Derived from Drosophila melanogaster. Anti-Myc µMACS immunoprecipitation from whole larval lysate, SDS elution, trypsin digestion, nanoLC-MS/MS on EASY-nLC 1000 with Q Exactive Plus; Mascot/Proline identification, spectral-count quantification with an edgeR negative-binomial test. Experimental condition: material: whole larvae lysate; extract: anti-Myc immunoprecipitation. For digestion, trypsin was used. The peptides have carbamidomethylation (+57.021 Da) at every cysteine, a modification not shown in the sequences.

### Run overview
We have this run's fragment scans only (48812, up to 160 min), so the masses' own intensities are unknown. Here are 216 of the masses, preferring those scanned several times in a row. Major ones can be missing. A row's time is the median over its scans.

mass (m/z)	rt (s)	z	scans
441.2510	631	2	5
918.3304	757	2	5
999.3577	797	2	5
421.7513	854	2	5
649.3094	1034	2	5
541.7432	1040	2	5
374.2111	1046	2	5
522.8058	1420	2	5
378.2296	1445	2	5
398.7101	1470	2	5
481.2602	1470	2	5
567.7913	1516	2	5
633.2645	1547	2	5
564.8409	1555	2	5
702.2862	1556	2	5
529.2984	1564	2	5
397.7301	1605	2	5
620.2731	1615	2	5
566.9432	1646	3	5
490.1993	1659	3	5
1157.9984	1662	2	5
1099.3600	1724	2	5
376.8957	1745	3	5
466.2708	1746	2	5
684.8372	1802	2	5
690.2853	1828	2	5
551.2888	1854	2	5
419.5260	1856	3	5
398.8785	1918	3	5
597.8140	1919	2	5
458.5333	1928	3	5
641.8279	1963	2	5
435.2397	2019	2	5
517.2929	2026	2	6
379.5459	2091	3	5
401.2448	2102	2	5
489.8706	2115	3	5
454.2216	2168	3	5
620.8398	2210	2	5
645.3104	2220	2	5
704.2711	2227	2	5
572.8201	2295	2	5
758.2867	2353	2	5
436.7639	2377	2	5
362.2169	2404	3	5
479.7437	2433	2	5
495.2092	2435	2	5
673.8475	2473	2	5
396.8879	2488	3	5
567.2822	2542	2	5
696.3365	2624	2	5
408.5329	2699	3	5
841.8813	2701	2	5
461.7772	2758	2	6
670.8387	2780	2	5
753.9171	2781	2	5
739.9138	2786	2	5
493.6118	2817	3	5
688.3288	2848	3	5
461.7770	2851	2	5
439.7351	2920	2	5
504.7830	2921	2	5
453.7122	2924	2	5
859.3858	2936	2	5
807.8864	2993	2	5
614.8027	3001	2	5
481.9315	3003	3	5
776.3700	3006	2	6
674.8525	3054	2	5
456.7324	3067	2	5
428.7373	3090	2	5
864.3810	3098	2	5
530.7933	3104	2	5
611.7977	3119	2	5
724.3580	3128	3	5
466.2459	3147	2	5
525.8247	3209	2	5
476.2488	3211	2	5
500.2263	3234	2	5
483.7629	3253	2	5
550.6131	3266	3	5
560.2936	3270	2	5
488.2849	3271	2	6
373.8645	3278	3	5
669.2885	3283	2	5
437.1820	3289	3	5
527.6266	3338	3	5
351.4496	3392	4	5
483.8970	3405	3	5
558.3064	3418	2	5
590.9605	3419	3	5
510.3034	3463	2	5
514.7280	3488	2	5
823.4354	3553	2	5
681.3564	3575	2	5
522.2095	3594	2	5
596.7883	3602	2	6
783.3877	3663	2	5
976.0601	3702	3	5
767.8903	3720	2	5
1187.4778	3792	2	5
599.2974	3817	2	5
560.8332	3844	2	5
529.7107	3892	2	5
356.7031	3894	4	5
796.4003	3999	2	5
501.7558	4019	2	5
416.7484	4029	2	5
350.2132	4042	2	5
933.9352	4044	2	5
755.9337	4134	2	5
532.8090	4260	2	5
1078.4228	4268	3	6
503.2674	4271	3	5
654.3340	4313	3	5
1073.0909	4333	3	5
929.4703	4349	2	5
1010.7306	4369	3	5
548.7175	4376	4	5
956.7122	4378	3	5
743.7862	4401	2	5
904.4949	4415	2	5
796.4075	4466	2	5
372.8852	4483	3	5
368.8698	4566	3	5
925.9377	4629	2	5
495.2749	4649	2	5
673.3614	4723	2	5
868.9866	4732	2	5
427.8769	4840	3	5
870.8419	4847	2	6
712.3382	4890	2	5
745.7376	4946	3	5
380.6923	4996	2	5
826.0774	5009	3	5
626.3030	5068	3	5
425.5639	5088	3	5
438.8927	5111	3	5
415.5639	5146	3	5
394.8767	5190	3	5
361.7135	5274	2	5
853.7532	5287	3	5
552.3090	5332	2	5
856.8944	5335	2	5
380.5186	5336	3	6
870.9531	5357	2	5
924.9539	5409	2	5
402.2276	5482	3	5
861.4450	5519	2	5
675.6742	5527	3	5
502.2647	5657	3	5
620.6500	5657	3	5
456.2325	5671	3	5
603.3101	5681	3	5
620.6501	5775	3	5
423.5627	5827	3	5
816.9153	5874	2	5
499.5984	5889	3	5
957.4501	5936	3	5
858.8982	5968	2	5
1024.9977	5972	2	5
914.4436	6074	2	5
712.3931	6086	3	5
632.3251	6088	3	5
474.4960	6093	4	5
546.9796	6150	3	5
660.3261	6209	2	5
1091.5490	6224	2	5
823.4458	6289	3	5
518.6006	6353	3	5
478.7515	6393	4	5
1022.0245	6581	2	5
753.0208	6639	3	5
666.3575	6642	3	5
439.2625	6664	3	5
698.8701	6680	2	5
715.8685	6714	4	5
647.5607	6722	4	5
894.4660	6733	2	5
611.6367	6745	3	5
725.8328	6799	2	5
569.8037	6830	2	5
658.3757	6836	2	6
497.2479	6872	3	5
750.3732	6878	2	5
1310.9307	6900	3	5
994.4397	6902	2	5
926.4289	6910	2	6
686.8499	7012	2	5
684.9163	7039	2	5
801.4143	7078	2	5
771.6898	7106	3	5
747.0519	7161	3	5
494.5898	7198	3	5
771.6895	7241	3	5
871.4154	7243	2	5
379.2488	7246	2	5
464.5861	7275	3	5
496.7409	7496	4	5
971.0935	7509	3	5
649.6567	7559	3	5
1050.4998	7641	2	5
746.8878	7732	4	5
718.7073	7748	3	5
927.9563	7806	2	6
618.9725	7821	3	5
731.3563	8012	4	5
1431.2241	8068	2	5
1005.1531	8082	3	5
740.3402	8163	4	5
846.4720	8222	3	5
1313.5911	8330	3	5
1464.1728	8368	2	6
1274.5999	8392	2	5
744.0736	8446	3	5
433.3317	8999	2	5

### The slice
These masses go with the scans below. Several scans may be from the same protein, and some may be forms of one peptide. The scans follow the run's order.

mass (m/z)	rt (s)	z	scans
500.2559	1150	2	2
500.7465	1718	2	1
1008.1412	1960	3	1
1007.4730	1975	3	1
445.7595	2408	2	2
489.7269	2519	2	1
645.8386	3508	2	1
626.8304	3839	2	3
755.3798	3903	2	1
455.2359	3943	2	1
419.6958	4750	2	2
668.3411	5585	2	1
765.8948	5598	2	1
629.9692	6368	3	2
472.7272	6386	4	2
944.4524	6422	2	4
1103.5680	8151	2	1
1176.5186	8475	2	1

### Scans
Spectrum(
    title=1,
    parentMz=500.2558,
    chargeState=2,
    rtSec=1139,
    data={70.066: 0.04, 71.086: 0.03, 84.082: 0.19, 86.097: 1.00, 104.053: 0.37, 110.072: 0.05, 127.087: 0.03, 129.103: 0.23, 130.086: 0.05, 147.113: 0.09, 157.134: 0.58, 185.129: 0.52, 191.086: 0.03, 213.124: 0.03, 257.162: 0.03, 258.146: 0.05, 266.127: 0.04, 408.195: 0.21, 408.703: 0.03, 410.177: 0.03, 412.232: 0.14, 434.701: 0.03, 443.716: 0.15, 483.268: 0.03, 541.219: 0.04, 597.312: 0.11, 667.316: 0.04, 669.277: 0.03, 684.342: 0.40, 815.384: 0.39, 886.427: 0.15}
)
Explained peaks:
Imm-L/I 86.097
a2 157.134
b2 185.129
y6 684.342
y7 815.384
Imm-M 104.053
y1-H2O 129.103
y7 2+ 408.195
Imm-K-NH3 84.082
y8 886.427
y8 2+ 443.716
y3 412.232
y5 597.312
y1 147.113
y2-NH3 258.146
Imm-H 110.072
y1-NH3 130.086
internal-HQ 266.127
y6-NH3 667.316
y4 483.268
y2-H2O 257.162
internal-SNAH 410.177
Likeliest peptide: LAMSNAHQK
Posterior probability: 99%
Protein: Heat shock protein 83 (Gp93, Q9VAY2)

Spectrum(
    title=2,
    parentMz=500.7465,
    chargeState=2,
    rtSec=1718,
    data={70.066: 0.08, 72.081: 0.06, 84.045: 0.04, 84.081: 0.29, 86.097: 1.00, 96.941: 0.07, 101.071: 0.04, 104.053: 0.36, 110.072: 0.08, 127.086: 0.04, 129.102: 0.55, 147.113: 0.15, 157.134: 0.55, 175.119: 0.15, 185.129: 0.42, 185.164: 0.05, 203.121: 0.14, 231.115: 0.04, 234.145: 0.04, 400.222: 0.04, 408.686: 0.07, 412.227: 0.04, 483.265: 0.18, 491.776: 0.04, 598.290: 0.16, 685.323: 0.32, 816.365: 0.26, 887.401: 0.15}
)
Relative to scan 1, this peptide measures about 0.98 Da heavier. The peaks in common include scan 1's b2, y1, y3 and y4. Shifted by that mass, divided by the ion's charge: that scan's y5 to 598.290, y6 to 685.323, y7 to 816.365, y7 2+ to 408.686, y8 to 887.401.
Explained peaks:
Imm-L/I 86.097
y1-H2O 129.102
a2 157.134
b2 185.129
Imm-M 104.053
y6 685.323
Imm-K-NH3 84.081
y7 816.365
y4 483.265
y5 598.290
y8 887.401
y1 147.113
Imm-H 110.072
y7 2+ 408.686
y3 412.227
Imm-Q 101.071
Imm-Q-NH3 84.045
Likeliest peptide: LAMSN[Deamidated]AHQK
Posterior probability: 99%
Protein: Heat shock protein 83 (Gp93, Q9VAY2)

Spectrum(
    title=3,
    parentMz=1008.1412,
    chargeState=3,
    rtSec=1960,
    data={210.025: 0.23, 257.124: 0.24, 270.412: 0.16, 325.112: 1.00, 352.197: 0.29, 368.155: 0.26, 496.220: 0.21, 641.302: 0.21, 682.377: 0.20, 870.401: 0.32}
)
Explained peaks:
y14 2+ 870.401
y3 352.197
b3-NH3 368.155
b2 257.124
b4-NH3 496.220
b5 641.302
Likeliest peptide: QQQQQQQQQQPHEQQQQQQQQPVH picked at isotope +2
Posterior probability: 50%
Close rivals: anything else (confidence 50%)
Protein: Uncharacterized protein, isoform A (Dmel\CG17271, Q9VDI5), if the peptide is right

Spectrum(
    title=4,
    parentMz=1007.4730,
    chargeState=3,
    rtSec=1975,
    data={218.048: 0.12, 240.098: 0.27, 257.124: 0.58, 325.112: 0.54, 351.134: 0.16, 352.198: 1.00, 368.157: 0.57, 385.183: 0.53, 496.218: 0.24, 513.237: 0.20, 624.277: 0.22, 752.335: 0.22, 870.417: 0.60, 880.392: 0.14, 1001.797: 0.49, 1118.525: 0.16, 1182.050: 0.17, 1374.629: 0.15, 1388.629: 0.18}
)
Explained peaks:
y3 352.198
y14 2+ 870.417
b2 257.124
b3-NH3 368.157
b3 385.183
prec-NH3 3+ 1001.797
b2-NH3 240.098
b4-NH3 496.218
b5-NH3 624.277
b6-NH3 752.335
b4 513.237
y19-NH3 2+ 1182.050
b22-H2O 2+ 1374.629
b7-NH3 880.392
Likeliest peptide: QQQQQQQQQQPHEQQQQQQQQPVH
Posterior probability: 60%
Close rivals: anything else (confidence 40%)
Protein: Uncharacterized protein, isoform A (Dmel\CG17271, Q9VDI5), if the peptide is right

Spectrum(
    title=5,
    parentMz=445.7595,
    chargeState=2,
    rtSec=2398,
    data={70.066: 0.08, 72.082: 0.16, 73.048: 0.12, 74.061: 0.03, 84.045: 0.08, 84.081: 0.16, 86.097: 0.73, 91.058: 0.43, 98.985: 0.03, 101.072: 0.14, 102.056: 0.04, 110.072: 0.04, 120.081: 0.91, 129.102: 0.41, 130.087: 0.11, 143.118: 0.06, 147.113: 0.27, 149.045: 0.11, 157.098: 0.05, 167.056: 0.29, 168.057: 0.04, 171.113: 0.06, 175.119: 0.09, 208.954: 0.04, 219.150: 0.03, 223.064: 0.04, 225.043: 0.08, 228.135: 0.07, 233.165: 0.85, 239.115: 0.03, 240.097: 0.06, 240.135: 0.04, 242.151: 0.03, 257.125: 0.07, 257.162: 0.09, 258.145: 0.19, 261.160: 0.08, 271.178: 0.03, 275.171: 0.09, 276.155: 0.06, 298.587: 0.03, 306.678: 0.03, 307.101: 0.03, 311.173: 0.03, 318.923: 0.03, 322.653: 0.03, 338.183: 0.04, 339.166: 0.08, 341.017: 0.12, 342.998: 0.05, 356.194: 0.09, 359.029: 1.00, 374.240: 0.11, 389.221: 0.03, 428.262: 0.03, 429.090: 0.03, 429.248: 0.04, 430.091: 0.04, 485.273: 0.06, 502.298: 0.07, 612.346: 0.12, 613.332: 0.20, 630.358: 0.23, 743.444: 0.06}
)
Explained peaks:
Imm-F 120.081
a2 233.165
Imm-L/I 86.097
y1-H2O 129.102
y1 147.113
y5 630.358
y5-NH3 613.332
y2-NH3 258.145
Imm-V 72.082
Imm-K-NH3 84.081
Imm-Q 101.072
y3 374.240
y1-NH3 130.087
y2 275.171
internal-QQV 356.194
y2-H2O 257.162
Imm-Q-NH3 84.045
b2 261.160
y4 502.298
internal-QQ 257.125
internal-QV 228.135
y4-NH3 485.273
y6 743.444
internal-IQ 242.151
b3 389.221
Likeliest peptide: FIQQVQK
Posterior probability: 90%

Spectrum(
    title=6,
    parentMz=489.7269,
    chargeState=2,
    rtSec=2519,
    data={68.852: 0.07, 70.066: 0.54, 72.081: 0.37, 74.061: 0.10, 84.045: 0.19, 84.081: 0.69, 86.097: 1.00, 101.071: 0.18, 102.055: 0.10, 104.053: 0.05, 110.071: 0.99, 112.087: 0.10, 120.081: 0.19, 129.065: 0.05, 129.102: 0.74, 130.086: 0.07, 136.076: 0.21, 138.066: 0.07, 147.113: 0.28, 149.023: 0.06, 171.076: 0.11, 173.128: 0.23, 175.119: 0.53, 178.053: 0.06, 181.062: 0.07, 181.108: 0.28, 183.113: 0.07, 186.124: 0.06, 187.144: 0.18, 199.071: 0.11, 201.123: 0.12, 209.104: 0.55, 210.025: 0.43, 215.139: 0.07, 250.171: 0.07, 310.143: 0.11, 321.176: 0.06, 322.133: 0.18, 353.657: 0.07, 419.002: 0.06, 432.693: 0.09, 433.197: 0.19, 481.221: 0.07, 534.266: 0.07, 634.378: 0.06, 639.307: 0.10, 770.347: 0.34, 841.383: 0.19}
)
Explained peaks:
Imm-H 110.071
b2 209.104
y1 175.119
Imm-V 72.081
y6 770.347
a2 181.108
Imm-Y 136.076
y7 841.383
b3-H2O 322.133
Imm-R-NH3 112.087
y5 639.307
y4-H2O 534.266
Imm-M 104.053
Likeliest peptide: HAMSVYDR
Posterior probability: 98%
Protein: Pre-mRNA-splicing factor syf1 homolog (fand, A1Z9G2)

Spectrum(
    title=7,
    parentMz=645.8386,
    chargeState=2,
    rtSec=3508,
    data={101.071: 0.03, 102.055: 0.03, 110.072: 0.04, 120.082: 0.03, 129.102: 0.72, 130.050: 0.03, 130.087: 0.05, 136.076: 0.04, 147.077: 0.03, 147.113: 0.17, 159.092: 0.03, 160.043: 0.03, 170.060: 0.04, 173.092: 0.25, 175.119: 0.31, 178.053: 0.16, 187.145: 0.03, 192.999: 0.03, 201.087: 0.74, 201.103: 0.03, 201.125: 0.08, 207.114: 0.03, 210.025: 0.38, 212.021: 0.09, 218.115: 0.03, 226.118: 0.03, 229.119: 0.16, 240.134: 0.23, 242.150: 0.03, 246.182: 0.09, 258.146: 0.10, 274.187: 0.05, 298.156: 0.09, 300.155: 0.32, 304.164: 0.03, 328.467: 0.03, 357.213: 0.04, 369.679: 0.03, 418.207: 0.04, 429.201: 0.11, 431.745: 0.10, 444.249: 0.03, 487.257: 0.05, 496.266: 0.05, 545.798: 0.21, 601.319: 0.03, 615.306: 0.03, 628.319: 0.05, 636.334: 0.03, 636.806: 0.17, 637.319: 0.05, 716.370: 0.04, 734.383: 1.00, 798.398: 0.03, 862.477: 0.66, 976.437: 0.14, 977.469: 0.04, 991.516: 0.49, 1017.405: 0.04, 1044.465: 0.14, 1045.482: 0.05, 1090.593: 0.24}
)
Explained peaks:
y6 734.383
b2 201.087
y7 862.477
y8 991.516
b3 300.155
y1 175.119
a2 173.092
y9 1090.593
internal-EK-H2O 240.134
y9 2+ 545.798
internal-EV 229.119
b4 429.201
internal-EK 258.146
y7 2+ 431.745
internal-EV-CO 201.125
y8 2+ 496.266
prec-NH3 2+ 637.319
y8-H2O 2+ 487.257
y6-H2O 716.370
internal-VEK 357.213
y10-H2O 2+ 601.319
y2 304.164
Imm-E 102.055
Imm-F 120.082
Likeliest peptide: AEVEKSPFVER
Posterior probability: 95%
Protein: Heat shock protein 83 (Gp93, Q9VAY2)

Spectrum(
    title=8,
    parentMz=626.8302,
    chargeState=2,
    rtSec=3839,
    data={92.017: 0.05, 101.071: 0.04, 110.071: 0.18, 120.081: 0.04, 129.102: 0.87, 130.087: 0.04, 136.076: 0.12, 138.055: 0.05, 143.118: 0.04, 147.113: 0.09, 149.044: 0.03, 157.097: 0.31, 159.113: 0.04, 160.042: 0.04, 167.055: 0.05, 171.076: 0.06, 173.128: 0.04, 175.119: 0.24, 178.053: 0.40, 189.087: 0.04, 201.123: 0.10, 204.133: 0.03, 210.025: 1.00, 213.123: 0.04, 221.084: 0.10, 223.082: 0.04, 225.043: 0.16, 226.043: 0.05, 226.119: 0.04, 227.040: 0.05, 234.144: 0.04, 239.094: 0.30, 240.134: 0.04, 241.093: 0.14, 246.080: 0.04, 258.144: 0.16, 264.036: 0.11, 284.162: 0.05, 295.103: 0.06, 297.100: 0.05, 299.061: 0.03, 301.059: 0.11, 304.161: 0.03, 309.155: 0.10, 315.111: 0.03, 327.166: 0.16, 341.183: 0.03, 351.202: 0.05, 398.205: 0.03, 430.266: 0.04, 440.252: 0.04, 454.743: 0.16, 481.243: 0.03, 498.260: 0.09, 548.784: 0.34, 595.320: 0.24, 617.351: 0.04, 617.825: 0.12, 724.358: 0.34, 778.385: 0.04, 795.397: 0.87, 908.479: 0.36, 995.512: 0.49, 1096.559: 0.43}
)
Explained peaks:
a2 129.102
y6 795.397
y8 995.512
y9 1096.559
y7 908.479
y5 724.358
y9 2+ 548.784
b2 157.097
y4 595.320
y1 175.119
b4-H2O 327.166
y7 2+ 454.743
b3 258.144
Imm-Y 136.076
prec-H2O 2+ 617.825
internal-VT 201.123
y8 2+ 498.260
internal-TS-H2O 171.076
b5-H2O 440.252
b3-H2O 240.134
internal-TS 189.087
internal-VT-CO 173.128
y6 2+ 398.205
y2 304.161
Likeliest peptide: GVTSLAEYKER
Posterior probability: 99%
Protein: Heat shock protein 83 (Gp93, Q9VAY2)

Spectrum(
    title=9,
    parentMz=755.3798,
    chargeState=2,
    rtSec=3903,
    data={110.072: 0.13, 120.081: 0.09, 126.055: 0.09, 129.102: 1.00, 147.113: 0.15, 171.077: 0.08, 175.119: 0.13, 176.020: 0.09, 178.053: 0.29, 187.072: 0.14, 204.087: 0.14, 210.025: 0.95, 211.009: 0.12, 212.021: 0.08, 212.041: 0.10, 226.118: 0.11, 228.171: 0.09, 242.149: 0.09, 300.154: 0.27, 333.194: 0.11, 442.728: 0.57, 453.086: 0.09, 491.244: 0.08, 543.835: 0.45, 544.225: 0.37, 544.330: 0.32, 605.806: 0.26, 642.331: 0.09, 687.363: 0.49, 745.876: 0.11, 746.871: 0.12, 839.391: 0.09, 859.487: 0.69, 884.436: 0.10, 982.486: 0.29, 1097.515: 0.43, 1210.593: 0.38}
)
Explained peaks:
y1-H2O 129.102
y6 687.363
y10 1097.515
y11 1210.593
y9 982.486
b3 300.154
y11 2+ 605.806
y1 147.113
b2 187.072
Imm-H 110.072
prec-NH3 2+ 746.871
y4 491.244
Likeliest peptide: DAILDGTHPVTQDK
Posterior probability: 99%
Protein: Rhea, isoform B (rhea, Q9VSL8)

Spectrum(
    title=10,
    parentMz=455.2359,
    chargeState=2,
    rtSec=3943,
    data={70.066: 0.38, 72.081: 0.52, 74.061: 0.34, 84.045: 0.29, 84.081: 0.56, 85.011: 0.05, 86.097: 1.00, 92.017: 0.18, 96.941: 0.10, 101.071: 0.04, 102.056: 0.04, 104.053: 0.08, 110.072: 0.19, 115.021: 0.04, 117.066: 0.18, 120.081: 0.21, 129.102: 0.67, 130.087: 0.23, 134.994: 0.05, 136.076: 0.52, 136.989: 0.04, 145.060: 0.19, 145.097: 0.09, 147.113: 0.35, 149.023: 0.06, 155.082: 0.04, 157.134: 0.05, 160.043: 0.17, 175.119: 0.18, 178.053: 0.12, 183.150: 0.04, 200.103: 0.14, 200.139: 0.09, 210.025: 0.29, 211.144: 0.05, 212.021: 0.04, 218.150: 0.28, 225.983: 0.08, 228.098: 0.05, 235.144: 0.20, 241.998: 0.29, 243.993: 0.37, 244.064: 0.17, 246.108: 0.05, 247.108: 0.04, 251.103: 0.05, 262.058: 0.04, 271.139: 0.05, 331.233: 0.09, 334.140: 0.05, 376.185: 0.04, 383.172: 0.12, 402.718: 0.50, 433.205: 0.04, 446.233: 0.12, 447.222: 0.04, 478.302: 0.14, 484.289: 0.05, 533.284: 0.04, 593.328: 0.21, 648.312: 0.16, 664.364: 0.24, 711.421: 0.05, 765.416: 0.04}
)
Explained peaks:
Imm-L/I 86.097
y1-H2O 129.102
Imm-K-NH3 84.081
y8-H2O 2+ 402.718
y1 147.113
Imm-T 74.061
y2 218.150
y6 664.364
y1-NH3 130.087
y5 593.328
Imm-F 120.081
b2 145.060
a2 117.066
y4 478.302
prec-H2O 2+ 446.233
y3 331.233
y2-H2O 200.139
b3 246.108
internal-ADF 334.140
b3-H2O 228.098
internal-ADFL 447.222
y7 765.416
internal-DFL 376.185
Likeliest peptide: SGTADFLAK
Posterior probability: 99%
Protein: Heat shock protein 83 (Gp93, Q9VAY2)

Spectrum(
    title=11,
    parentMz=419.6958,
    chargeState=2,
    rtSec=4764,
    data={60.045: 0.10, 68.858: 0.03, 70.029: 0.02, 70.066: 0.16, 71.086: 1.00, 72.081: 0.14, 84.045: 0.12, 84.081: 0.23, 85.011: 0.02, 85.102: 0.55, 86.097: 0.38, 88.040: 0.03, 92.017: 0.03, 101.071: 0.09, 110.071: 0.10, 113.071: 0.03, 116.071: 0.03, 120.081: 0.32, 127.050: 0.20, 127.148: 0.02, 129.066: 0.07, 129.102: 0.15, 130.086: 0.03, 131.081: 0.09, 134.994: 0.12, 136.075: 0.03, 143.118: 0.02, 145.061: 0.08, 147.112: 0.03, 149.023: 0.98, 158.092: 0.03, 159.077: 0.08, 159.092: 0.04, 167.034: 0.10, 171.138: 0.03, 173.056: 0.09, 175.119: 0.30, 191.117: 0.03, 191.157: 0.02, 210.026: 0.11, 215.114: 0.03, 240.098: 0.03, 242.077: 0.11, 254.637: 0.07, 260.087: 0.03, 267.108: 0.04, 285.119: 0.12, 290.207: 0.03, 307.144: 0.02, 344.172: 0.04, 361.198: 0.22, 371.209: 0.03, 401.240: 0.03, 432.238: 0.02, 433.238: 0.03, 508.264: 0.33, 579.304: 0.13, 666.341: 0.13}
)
Explained peaks:
y3 508.264
Imm-F 120.081
y1 175.119
y2 361.198
y5 666.341
y4 579.304
b3-H2O 242.077
Imm-S 60.045
b2 173.056
a2 145.061
Imm-W 159.092
y2-NH3 344.172
Imm-D 88.040
y1-NH3 158.092
b3 260.087
Likeliest peptide: GDSAFWR
Posterior probability: 95%
Protein: Sarcoplasmic calcium-binding protein, isoform C (CBP, M9PHB8)

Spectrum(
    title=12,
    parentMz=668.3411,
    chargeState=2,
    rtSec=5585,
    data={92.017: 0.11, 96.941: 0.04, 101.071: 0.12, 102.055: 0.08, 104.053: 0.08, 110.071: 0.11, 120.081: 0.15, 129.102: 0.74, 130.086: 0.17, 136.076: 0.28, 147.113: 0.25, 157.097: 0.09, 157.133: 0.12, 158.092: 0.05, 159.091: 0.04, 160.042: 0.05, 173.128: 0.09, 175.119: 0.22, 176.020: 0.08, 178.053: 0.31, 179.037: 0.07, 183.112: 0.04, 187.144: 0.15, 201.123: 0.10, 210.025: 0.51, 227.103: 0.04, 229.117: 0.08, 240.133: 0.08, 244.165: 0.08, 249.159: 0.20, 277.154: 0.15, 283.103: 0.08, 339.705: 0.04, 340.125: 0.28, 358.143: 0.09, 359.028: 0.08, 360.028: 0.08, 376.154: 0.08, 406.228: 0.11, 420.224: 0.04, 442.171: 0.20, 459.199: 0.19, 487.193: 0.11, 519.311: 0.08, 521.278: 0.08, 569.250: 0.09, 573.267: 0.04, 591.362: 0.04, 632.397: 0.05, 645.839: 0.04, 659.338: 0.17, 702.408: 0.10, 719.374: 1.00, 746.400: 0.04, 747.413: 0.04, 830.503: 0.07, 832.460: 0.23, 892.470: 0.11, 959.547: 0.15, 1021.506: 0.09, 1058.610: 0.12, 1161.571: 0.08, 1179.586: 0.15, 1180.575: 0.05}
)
Explained peaks:
a2 129.102
y1 147.113
prec-H2O 2+ 659.338
y1-NH3 130.086
y11 1179.586
y4 406.228
y8 892.470
y2-NH3 201.123
b2 157.097
y9 1021.506
Imm-E 102.055
y11-H2O 1161.571
Imm-M 104.053
y5 519.311
y6 632.397
y7-NH3 746.400
Likeliest peptide: GVGTEEMLISTAK
Posterior probability: 85%
Close rivals: QGNGFIPTTCLK (confidence 5%)
Protein: Rhea, isoform B (rhea, Q9VSL8)

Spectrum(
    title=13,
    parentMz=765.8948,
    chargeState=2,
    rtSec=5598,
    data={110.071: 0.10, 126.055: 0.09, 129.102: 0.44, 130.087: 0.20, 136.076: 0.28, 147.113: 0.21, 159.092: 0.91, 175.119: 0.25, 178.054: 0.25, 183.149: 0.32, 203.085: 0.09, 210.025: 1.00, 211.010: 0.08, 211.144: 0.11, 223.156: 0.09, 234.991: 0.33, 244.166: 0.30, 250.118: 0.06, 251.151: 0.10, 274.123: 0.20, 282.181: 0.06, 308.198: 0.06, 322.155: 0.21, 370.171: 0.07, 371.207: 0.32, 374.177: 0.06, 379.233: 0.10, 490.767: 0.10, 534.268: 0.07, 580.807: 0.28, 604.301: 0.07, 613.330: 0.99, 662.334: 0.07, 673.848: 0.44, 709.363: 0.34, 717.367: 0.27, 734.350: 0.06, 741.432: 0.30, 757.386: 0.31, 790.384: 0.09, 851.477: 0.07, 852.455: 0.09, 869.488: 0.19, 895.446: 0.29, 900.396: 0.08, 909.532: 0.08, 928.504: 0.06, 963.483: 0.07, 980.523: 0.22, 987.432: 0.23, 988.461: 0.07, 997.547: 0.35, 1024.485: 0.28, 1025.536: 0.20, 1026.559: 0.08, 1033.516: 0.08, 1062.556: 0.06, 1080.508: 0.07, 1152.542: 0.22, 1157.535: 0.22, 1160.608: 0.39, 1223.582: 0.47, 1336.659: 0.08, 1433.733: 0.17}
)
Explained peaks:
y10 1223.582
prec-NH3 2+ 757.386
y7 895.446
Imm-Y 136.076
y8 1024.485
y12 2+ 717.367
y1 175.119
y9 1152.542
y12 1433.733
b4 379.233
b8-NH3 790.384
y11 1336.659
b10 1080.508
b3 308.198
internal-PIA 282.181
Likeliest peptide: PPIAQEGNCLIYR
Posterior probability: 90%
Protein: Probable RNA 3'-terminal phosphate cyclase-like protein (Rtc1, P56175)

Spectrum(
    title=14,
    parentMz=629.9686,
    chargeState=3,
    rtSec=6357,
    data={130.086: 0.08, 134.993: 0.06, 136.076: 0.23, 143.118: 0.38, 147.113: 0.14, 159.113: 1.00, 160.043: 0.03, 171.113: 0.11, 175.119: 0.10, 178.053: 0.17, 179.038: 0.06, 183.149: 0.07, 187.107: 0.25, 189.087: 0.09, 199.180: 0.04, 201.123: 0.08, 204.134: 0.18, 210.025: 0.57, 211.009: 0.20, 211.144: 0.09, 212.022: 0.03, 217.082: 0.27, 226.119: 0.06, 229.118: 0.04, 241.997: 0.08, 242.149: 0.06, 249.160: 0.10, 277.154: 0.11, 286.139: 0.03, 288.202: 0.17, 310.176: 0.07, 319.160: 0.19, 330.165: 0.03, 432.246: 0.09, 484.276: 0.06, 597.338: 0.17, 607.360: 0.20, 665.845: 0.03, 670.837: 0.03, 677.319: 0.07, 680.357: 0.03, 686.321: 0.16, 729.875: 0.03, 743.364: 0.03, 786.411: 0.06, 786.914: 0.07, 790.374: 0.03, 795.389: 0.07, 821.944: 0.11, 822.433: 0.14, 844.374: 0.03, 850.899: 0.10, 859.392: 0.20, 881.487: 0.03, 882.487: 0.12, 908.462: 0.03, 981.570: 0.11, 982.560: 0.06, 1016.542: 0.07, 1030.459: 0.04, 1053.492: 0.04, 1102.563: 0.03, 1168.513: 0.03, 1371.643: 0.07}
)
Explained peaks:
a2 143.118
Imm-Y 136.076
y14 2+ 859.392
y1 147.113
b2 171.113
y1-NH3 130.086
y6 795.389
y2 310.176
y9 1102.563
y5 680.357
b3 286.139
y7 908.462
y11 2+ 670.837
Likeliest peptide: AVDFDHTGHLDLEQYK
Posterior probability: 99%
Protein: Sarcoplasmic calcium-binding protein, isoform C (CBP, M9PHB8)

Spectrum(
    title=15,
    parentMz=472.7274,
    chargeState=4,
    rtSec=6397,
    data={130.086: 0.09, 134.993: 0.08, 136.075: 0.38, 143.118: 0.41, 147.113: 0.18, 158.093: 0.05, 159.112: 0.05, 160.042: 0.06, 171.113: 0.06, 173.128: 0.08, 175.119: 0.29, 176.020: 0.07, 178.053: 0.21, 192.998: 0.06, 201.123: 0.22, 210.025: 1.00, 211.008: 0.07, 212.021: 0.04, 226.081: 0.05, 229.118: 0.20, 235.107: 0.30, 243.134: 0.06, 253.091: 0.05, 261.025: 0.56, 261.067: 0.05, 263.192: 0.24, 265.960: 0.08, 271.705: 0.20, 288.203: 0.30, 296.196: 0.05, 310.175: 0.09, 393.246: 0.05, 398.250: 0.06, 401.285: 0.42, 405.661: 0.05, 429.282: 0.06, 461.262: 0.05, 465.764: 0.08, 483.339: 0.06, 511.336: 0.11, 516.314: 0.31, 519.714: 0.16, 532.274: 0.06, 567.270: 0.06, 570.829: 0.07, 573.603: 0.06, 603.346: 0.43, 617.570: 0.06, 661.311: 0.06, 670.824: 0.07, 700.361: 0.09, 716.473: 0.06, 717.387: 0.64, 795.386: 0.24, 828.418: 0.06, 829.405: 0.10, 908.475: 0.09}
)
The same neutral mass as scan 14, at another charge. Recurring here: that scan's b2, y1, y2, y6, y7 and y11 2+.
Explained peaks:
a2 143.118
Imm-Y 136.075
y6 795.386
y1 147.113
y2 310.175
y7 908.475
y1-NH3 130.086
y11 2+ 670.824
b2 171.113
y4 567.270
b12 2+ 661.311
Likeliest peptide: AVDFDHTGHLDLEQYK
Posterior probability: 90%
Protein: Sarcoplasmic calcium-binding protein, isoform C (CBP, M9PHB8)
Further peaks fit a co-eluting peptide: KKLSIENSDLLR (3+, m/z 472.61): y1 175.119, y2 288.203, y3 401.285, y4 516.314, y5 603.346, y6 717.387

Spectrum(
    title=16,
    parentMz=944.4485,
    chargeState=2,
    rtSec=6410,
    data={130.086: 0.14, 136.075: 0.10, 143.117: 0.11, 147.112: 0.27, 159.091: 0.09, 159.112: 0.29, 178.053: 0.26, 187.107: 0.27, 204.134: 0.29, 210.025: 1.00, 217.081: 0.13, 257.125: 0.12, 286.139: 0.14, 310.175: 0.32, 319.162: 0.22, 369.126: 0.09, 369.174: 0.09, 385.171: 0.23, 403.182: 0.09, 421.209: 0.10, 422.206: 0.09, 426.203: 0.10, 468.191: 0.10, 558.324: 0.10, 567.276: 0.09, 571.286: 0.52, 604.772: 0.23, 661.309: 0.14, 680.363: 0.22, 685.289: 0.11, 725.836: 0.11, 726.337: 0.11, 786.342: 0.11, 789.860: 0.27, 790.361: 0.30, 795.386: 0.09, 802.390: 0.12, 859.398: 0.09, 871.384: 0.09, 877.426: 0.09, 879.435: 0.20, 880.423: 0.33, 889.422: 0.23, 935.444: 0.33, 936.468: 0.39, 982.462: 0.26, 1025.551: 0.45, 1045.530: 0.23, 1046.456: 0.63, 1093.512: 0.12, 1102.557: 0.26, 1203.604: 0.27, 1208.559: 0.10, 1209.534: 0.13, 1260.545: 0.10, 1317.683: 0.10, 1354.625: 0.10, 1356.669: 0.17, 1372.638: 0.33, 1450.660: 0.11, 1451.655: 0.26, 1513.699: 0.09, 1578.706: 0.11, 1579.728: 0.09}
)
The same neutral mass as scan 14, at another charge. The peaks in common include that scan's b3, y1, y2, y5, y6, y9 and y14 2+.
Explained peaks:
prec-H2O 2+ 935.444
y2 310.175
b14 2+ 13C 790.361
y10 1203.604
b14 2+ 789.860
y1 147.112
y9 1102.557
b11 2+ 604.772
y8 1045.530
y5 680.363
b3 286.139
y1-NH3 130.086
b12 2+ 661.309
b10 1093.512
b13 1450.660
b14 1578.706
b6 685.289
b13 2+ 13C 726.337
b7 786.342
a2 143.117
b13 2+ 725.836
y3-NH3 421.209
Imm-Y 136.075
y6 795.386
b15 2+ 871.384
y4 567.276
y14 2+ 859.398
Likeliest peptide: AVDFDHTGHLDLEQYK
Posterior probability: 99%
Protein: Sarcoplasmic calcium-binding protein, isoform C (CBP, M9PHB8)

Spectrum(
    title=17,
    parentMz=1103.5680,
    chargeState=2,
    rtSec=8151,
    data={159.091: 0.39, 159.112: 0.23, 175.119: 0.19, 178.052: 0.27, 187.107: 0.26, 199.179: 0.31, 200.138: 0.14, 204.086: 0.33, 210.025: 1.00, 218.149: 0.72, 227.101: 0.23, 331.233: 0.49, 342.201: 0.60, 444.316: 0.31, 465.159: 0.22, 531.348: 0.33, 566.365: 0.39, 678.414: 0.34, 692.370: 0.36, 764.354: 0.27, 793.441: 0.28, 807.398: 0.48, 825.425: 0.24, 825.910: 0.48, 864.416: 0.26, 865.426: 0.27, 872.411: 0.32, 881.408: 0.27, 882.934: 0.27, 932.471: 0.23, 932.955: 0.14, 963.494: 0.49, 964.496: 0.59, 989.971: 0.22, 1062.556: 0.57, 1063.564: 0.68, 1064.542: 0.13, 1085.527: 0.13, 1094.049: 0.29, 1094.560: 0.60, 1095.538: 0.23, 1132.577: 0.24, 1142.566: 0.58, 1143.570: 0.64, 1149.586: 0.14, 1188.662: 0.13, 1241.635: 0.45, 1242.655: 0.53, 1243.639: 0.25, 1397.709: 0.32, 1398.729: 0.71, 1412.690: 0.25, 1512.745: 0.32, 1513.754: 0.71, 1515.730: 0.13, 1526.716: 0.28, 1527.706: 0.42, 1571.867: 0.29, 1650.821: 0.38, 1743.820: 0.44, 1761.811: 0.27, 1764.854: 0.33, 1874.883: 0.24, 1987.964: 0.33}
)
Explained peaks:
y2 218.149
y14 13C 1513.754
b10 13C 1063.564
y10 13C 1143.570
b3 342.201
prec-NH3 2+ 13C 1094.560
b9 13C 964.496
y10 1142.566
b10 1062.556
b9 963.494
y3 331.233
b7 807.398
y11 1241.635
b14 13C 1527.706
b6 692.370
y6 678.414
y5 531.348
y14 1512.745
a2 199.179
y4 444.316
prec-NH3 2+ 1094.049
y7 793.441
b14 1526.716
b8 13C 865.426
b8 864.416
internal-SFDD 465.159
y2-H2O 200.138
b11 1149.586
Likeliest peptide: ILDVNHDGVVSFDDFSLLAK picked at isotope +2
Posterior probability: 99%
Protein: Sarcoplasmic calcium-binding protein, isoform C (CBP, M9PHB8)

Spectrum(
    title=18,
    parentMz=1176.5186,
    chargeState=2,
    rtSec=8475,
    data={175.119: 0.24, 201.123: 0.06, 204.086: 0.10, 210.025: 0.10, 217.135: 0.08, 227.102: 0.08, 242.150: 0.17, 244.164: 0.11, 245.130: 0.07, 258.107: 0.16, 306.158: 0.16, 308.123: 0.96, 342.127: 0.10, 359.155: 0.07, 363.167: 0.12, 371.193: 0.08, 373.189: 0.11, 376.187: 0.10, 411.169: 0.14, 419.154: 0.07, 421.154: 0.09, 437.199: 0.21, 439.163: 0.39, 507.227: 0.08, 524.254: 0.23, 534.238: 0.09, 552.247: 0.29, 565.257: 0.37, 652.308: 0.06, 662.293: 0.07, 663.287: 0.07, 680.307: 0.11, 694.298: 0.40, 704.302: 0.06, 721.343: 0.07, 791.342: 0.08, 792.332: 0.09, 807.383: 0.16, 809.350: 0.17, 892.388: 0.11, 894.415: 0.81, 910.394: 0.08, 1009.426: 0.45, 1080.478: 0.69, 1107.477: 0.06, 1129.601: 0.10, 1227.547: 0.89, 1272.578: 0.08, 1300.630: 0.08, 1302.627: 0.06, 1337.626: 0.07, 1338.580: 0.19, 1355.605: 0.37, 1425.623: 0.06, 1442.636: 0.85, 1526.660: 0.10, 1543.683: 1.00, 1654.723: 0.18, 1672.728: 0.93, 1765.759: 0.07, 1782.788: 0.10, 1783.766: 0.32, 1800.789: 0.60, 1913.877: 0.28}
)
Explained peaks:
y13 1543.683
b3 308.123
y14 1672.728
y10 1227.547
y12 1442.636
y7 894.415
y9 1080.478
y15 1800.789
y5 694.298
b4 439.163
y11 1355.605
y4 565.257
y15-NH3 1783.766
b5 552.247
y16 1913.877
y1 175.119
a5 524.254
y3 437.199
y11-NH3 1338.580
y14-H2O 1654.723
b7 809.350
internal-LQ 242.150
y6 807.383
y2 306.158
internal-QE 258.107
a4 411.169
internal-SQF 363.167
internal-MLQ 373.189
b6 680.307
b8-H2O 892.388
y15-H2O 1782.788
y13-NH3 1526.660
b5-H2O 534.238
b4-H2O 421.154
b7-H2O 791.342
b8 910.394
internal-LQE 371.193
internal-ML-CO 217.135
internal-ML 245.130
internal-QET 359.155
b6-H2O 662.293
internal-SI 201.123
b10-H2O 1107.477
a6 652.308
y12-NH3 1425.623
Likeliest peptide: SGYMLQETSQFADSIEQMMR
Posterior probability: 99%
Protein: Heat shock protein 83 (Gp93, Q9VAY2)

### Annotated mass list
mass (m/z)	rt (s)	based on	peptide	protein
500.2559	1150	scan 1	LAMSNAHQK	Gp93
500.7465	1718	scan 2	LAMSN[Deamidated]AHQK	Gp93
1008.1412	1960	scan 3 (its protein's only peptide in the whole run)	QQQQQQQQQQPHEQQQQQQQQPVH picked at isotope +2 (uncertain)	Uncharacterized protein, isoform A (Q9VDI5), if the peptide is right (rests on one peptide)
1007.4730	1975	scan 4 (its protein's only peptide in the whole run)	QQQQQQQQQQPHEQQQQQQQQPVH (uncertain)	Uncharacterized protein, isoform A (Q9VDI5), if the peptide is right (rests on one peptide)
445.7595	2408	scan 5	FIQQVQK	-
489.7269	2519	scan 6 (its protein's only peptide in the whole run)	HAMSVYDR	fand (rests on one peptide)
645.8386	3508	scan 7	AEVEKSPFVER	Gp93
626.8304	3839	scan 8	GVTSLAEYKER	Gp93
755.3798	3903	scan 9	DAILDGTHPVTQDK	rhea
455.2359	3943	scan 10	SGTADFLAK	Gp93
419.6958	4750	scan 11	GDSAFWR	CBP
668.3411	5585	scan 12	GVGTEEMLISTAK	rhea
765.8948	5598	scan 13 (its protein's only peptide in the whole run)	PPIAQEGNCLIYR	Rtc1 (rests on one peptide)
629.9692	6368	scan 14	AVDFDHTGHLDLEQYK	CBP
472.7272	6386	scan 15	AVDFDHTGHLDLEQYK	CBP
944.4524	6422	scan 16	AVDFDHTGHLDLEQYK	CBP
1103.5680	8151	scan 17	ILDVNHDGVVSFDDFSLLAK picked at isotope +2	CBP
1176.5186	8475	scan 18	SGYMLQETSQFADSIEQMMR	Gp93

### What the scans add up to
- Scans 1, 2, 7, 8, 10 and 18: 5 peptides of Heat shock protein 83 (Gp93, Q9VAY2). These scans cover residues 168-176, 517-527, 544-554, 658-666 and 722-741 of its 787 residues.
- Scans 9 and 12: 2 peptides of Rhea, isoform B (rhea, Q9VSL8). These scans cover residues 229-242 and 2424-2436 of its 2836 residues.
- Scans 11, 14, 15, 16 and 17: 3 peptides of Sarcoplasmic calcium-binding protein, isoform C (CBP, M9PHB8). These scans cover residues 119-125, 134-153 and 222-237 of its 551 residues.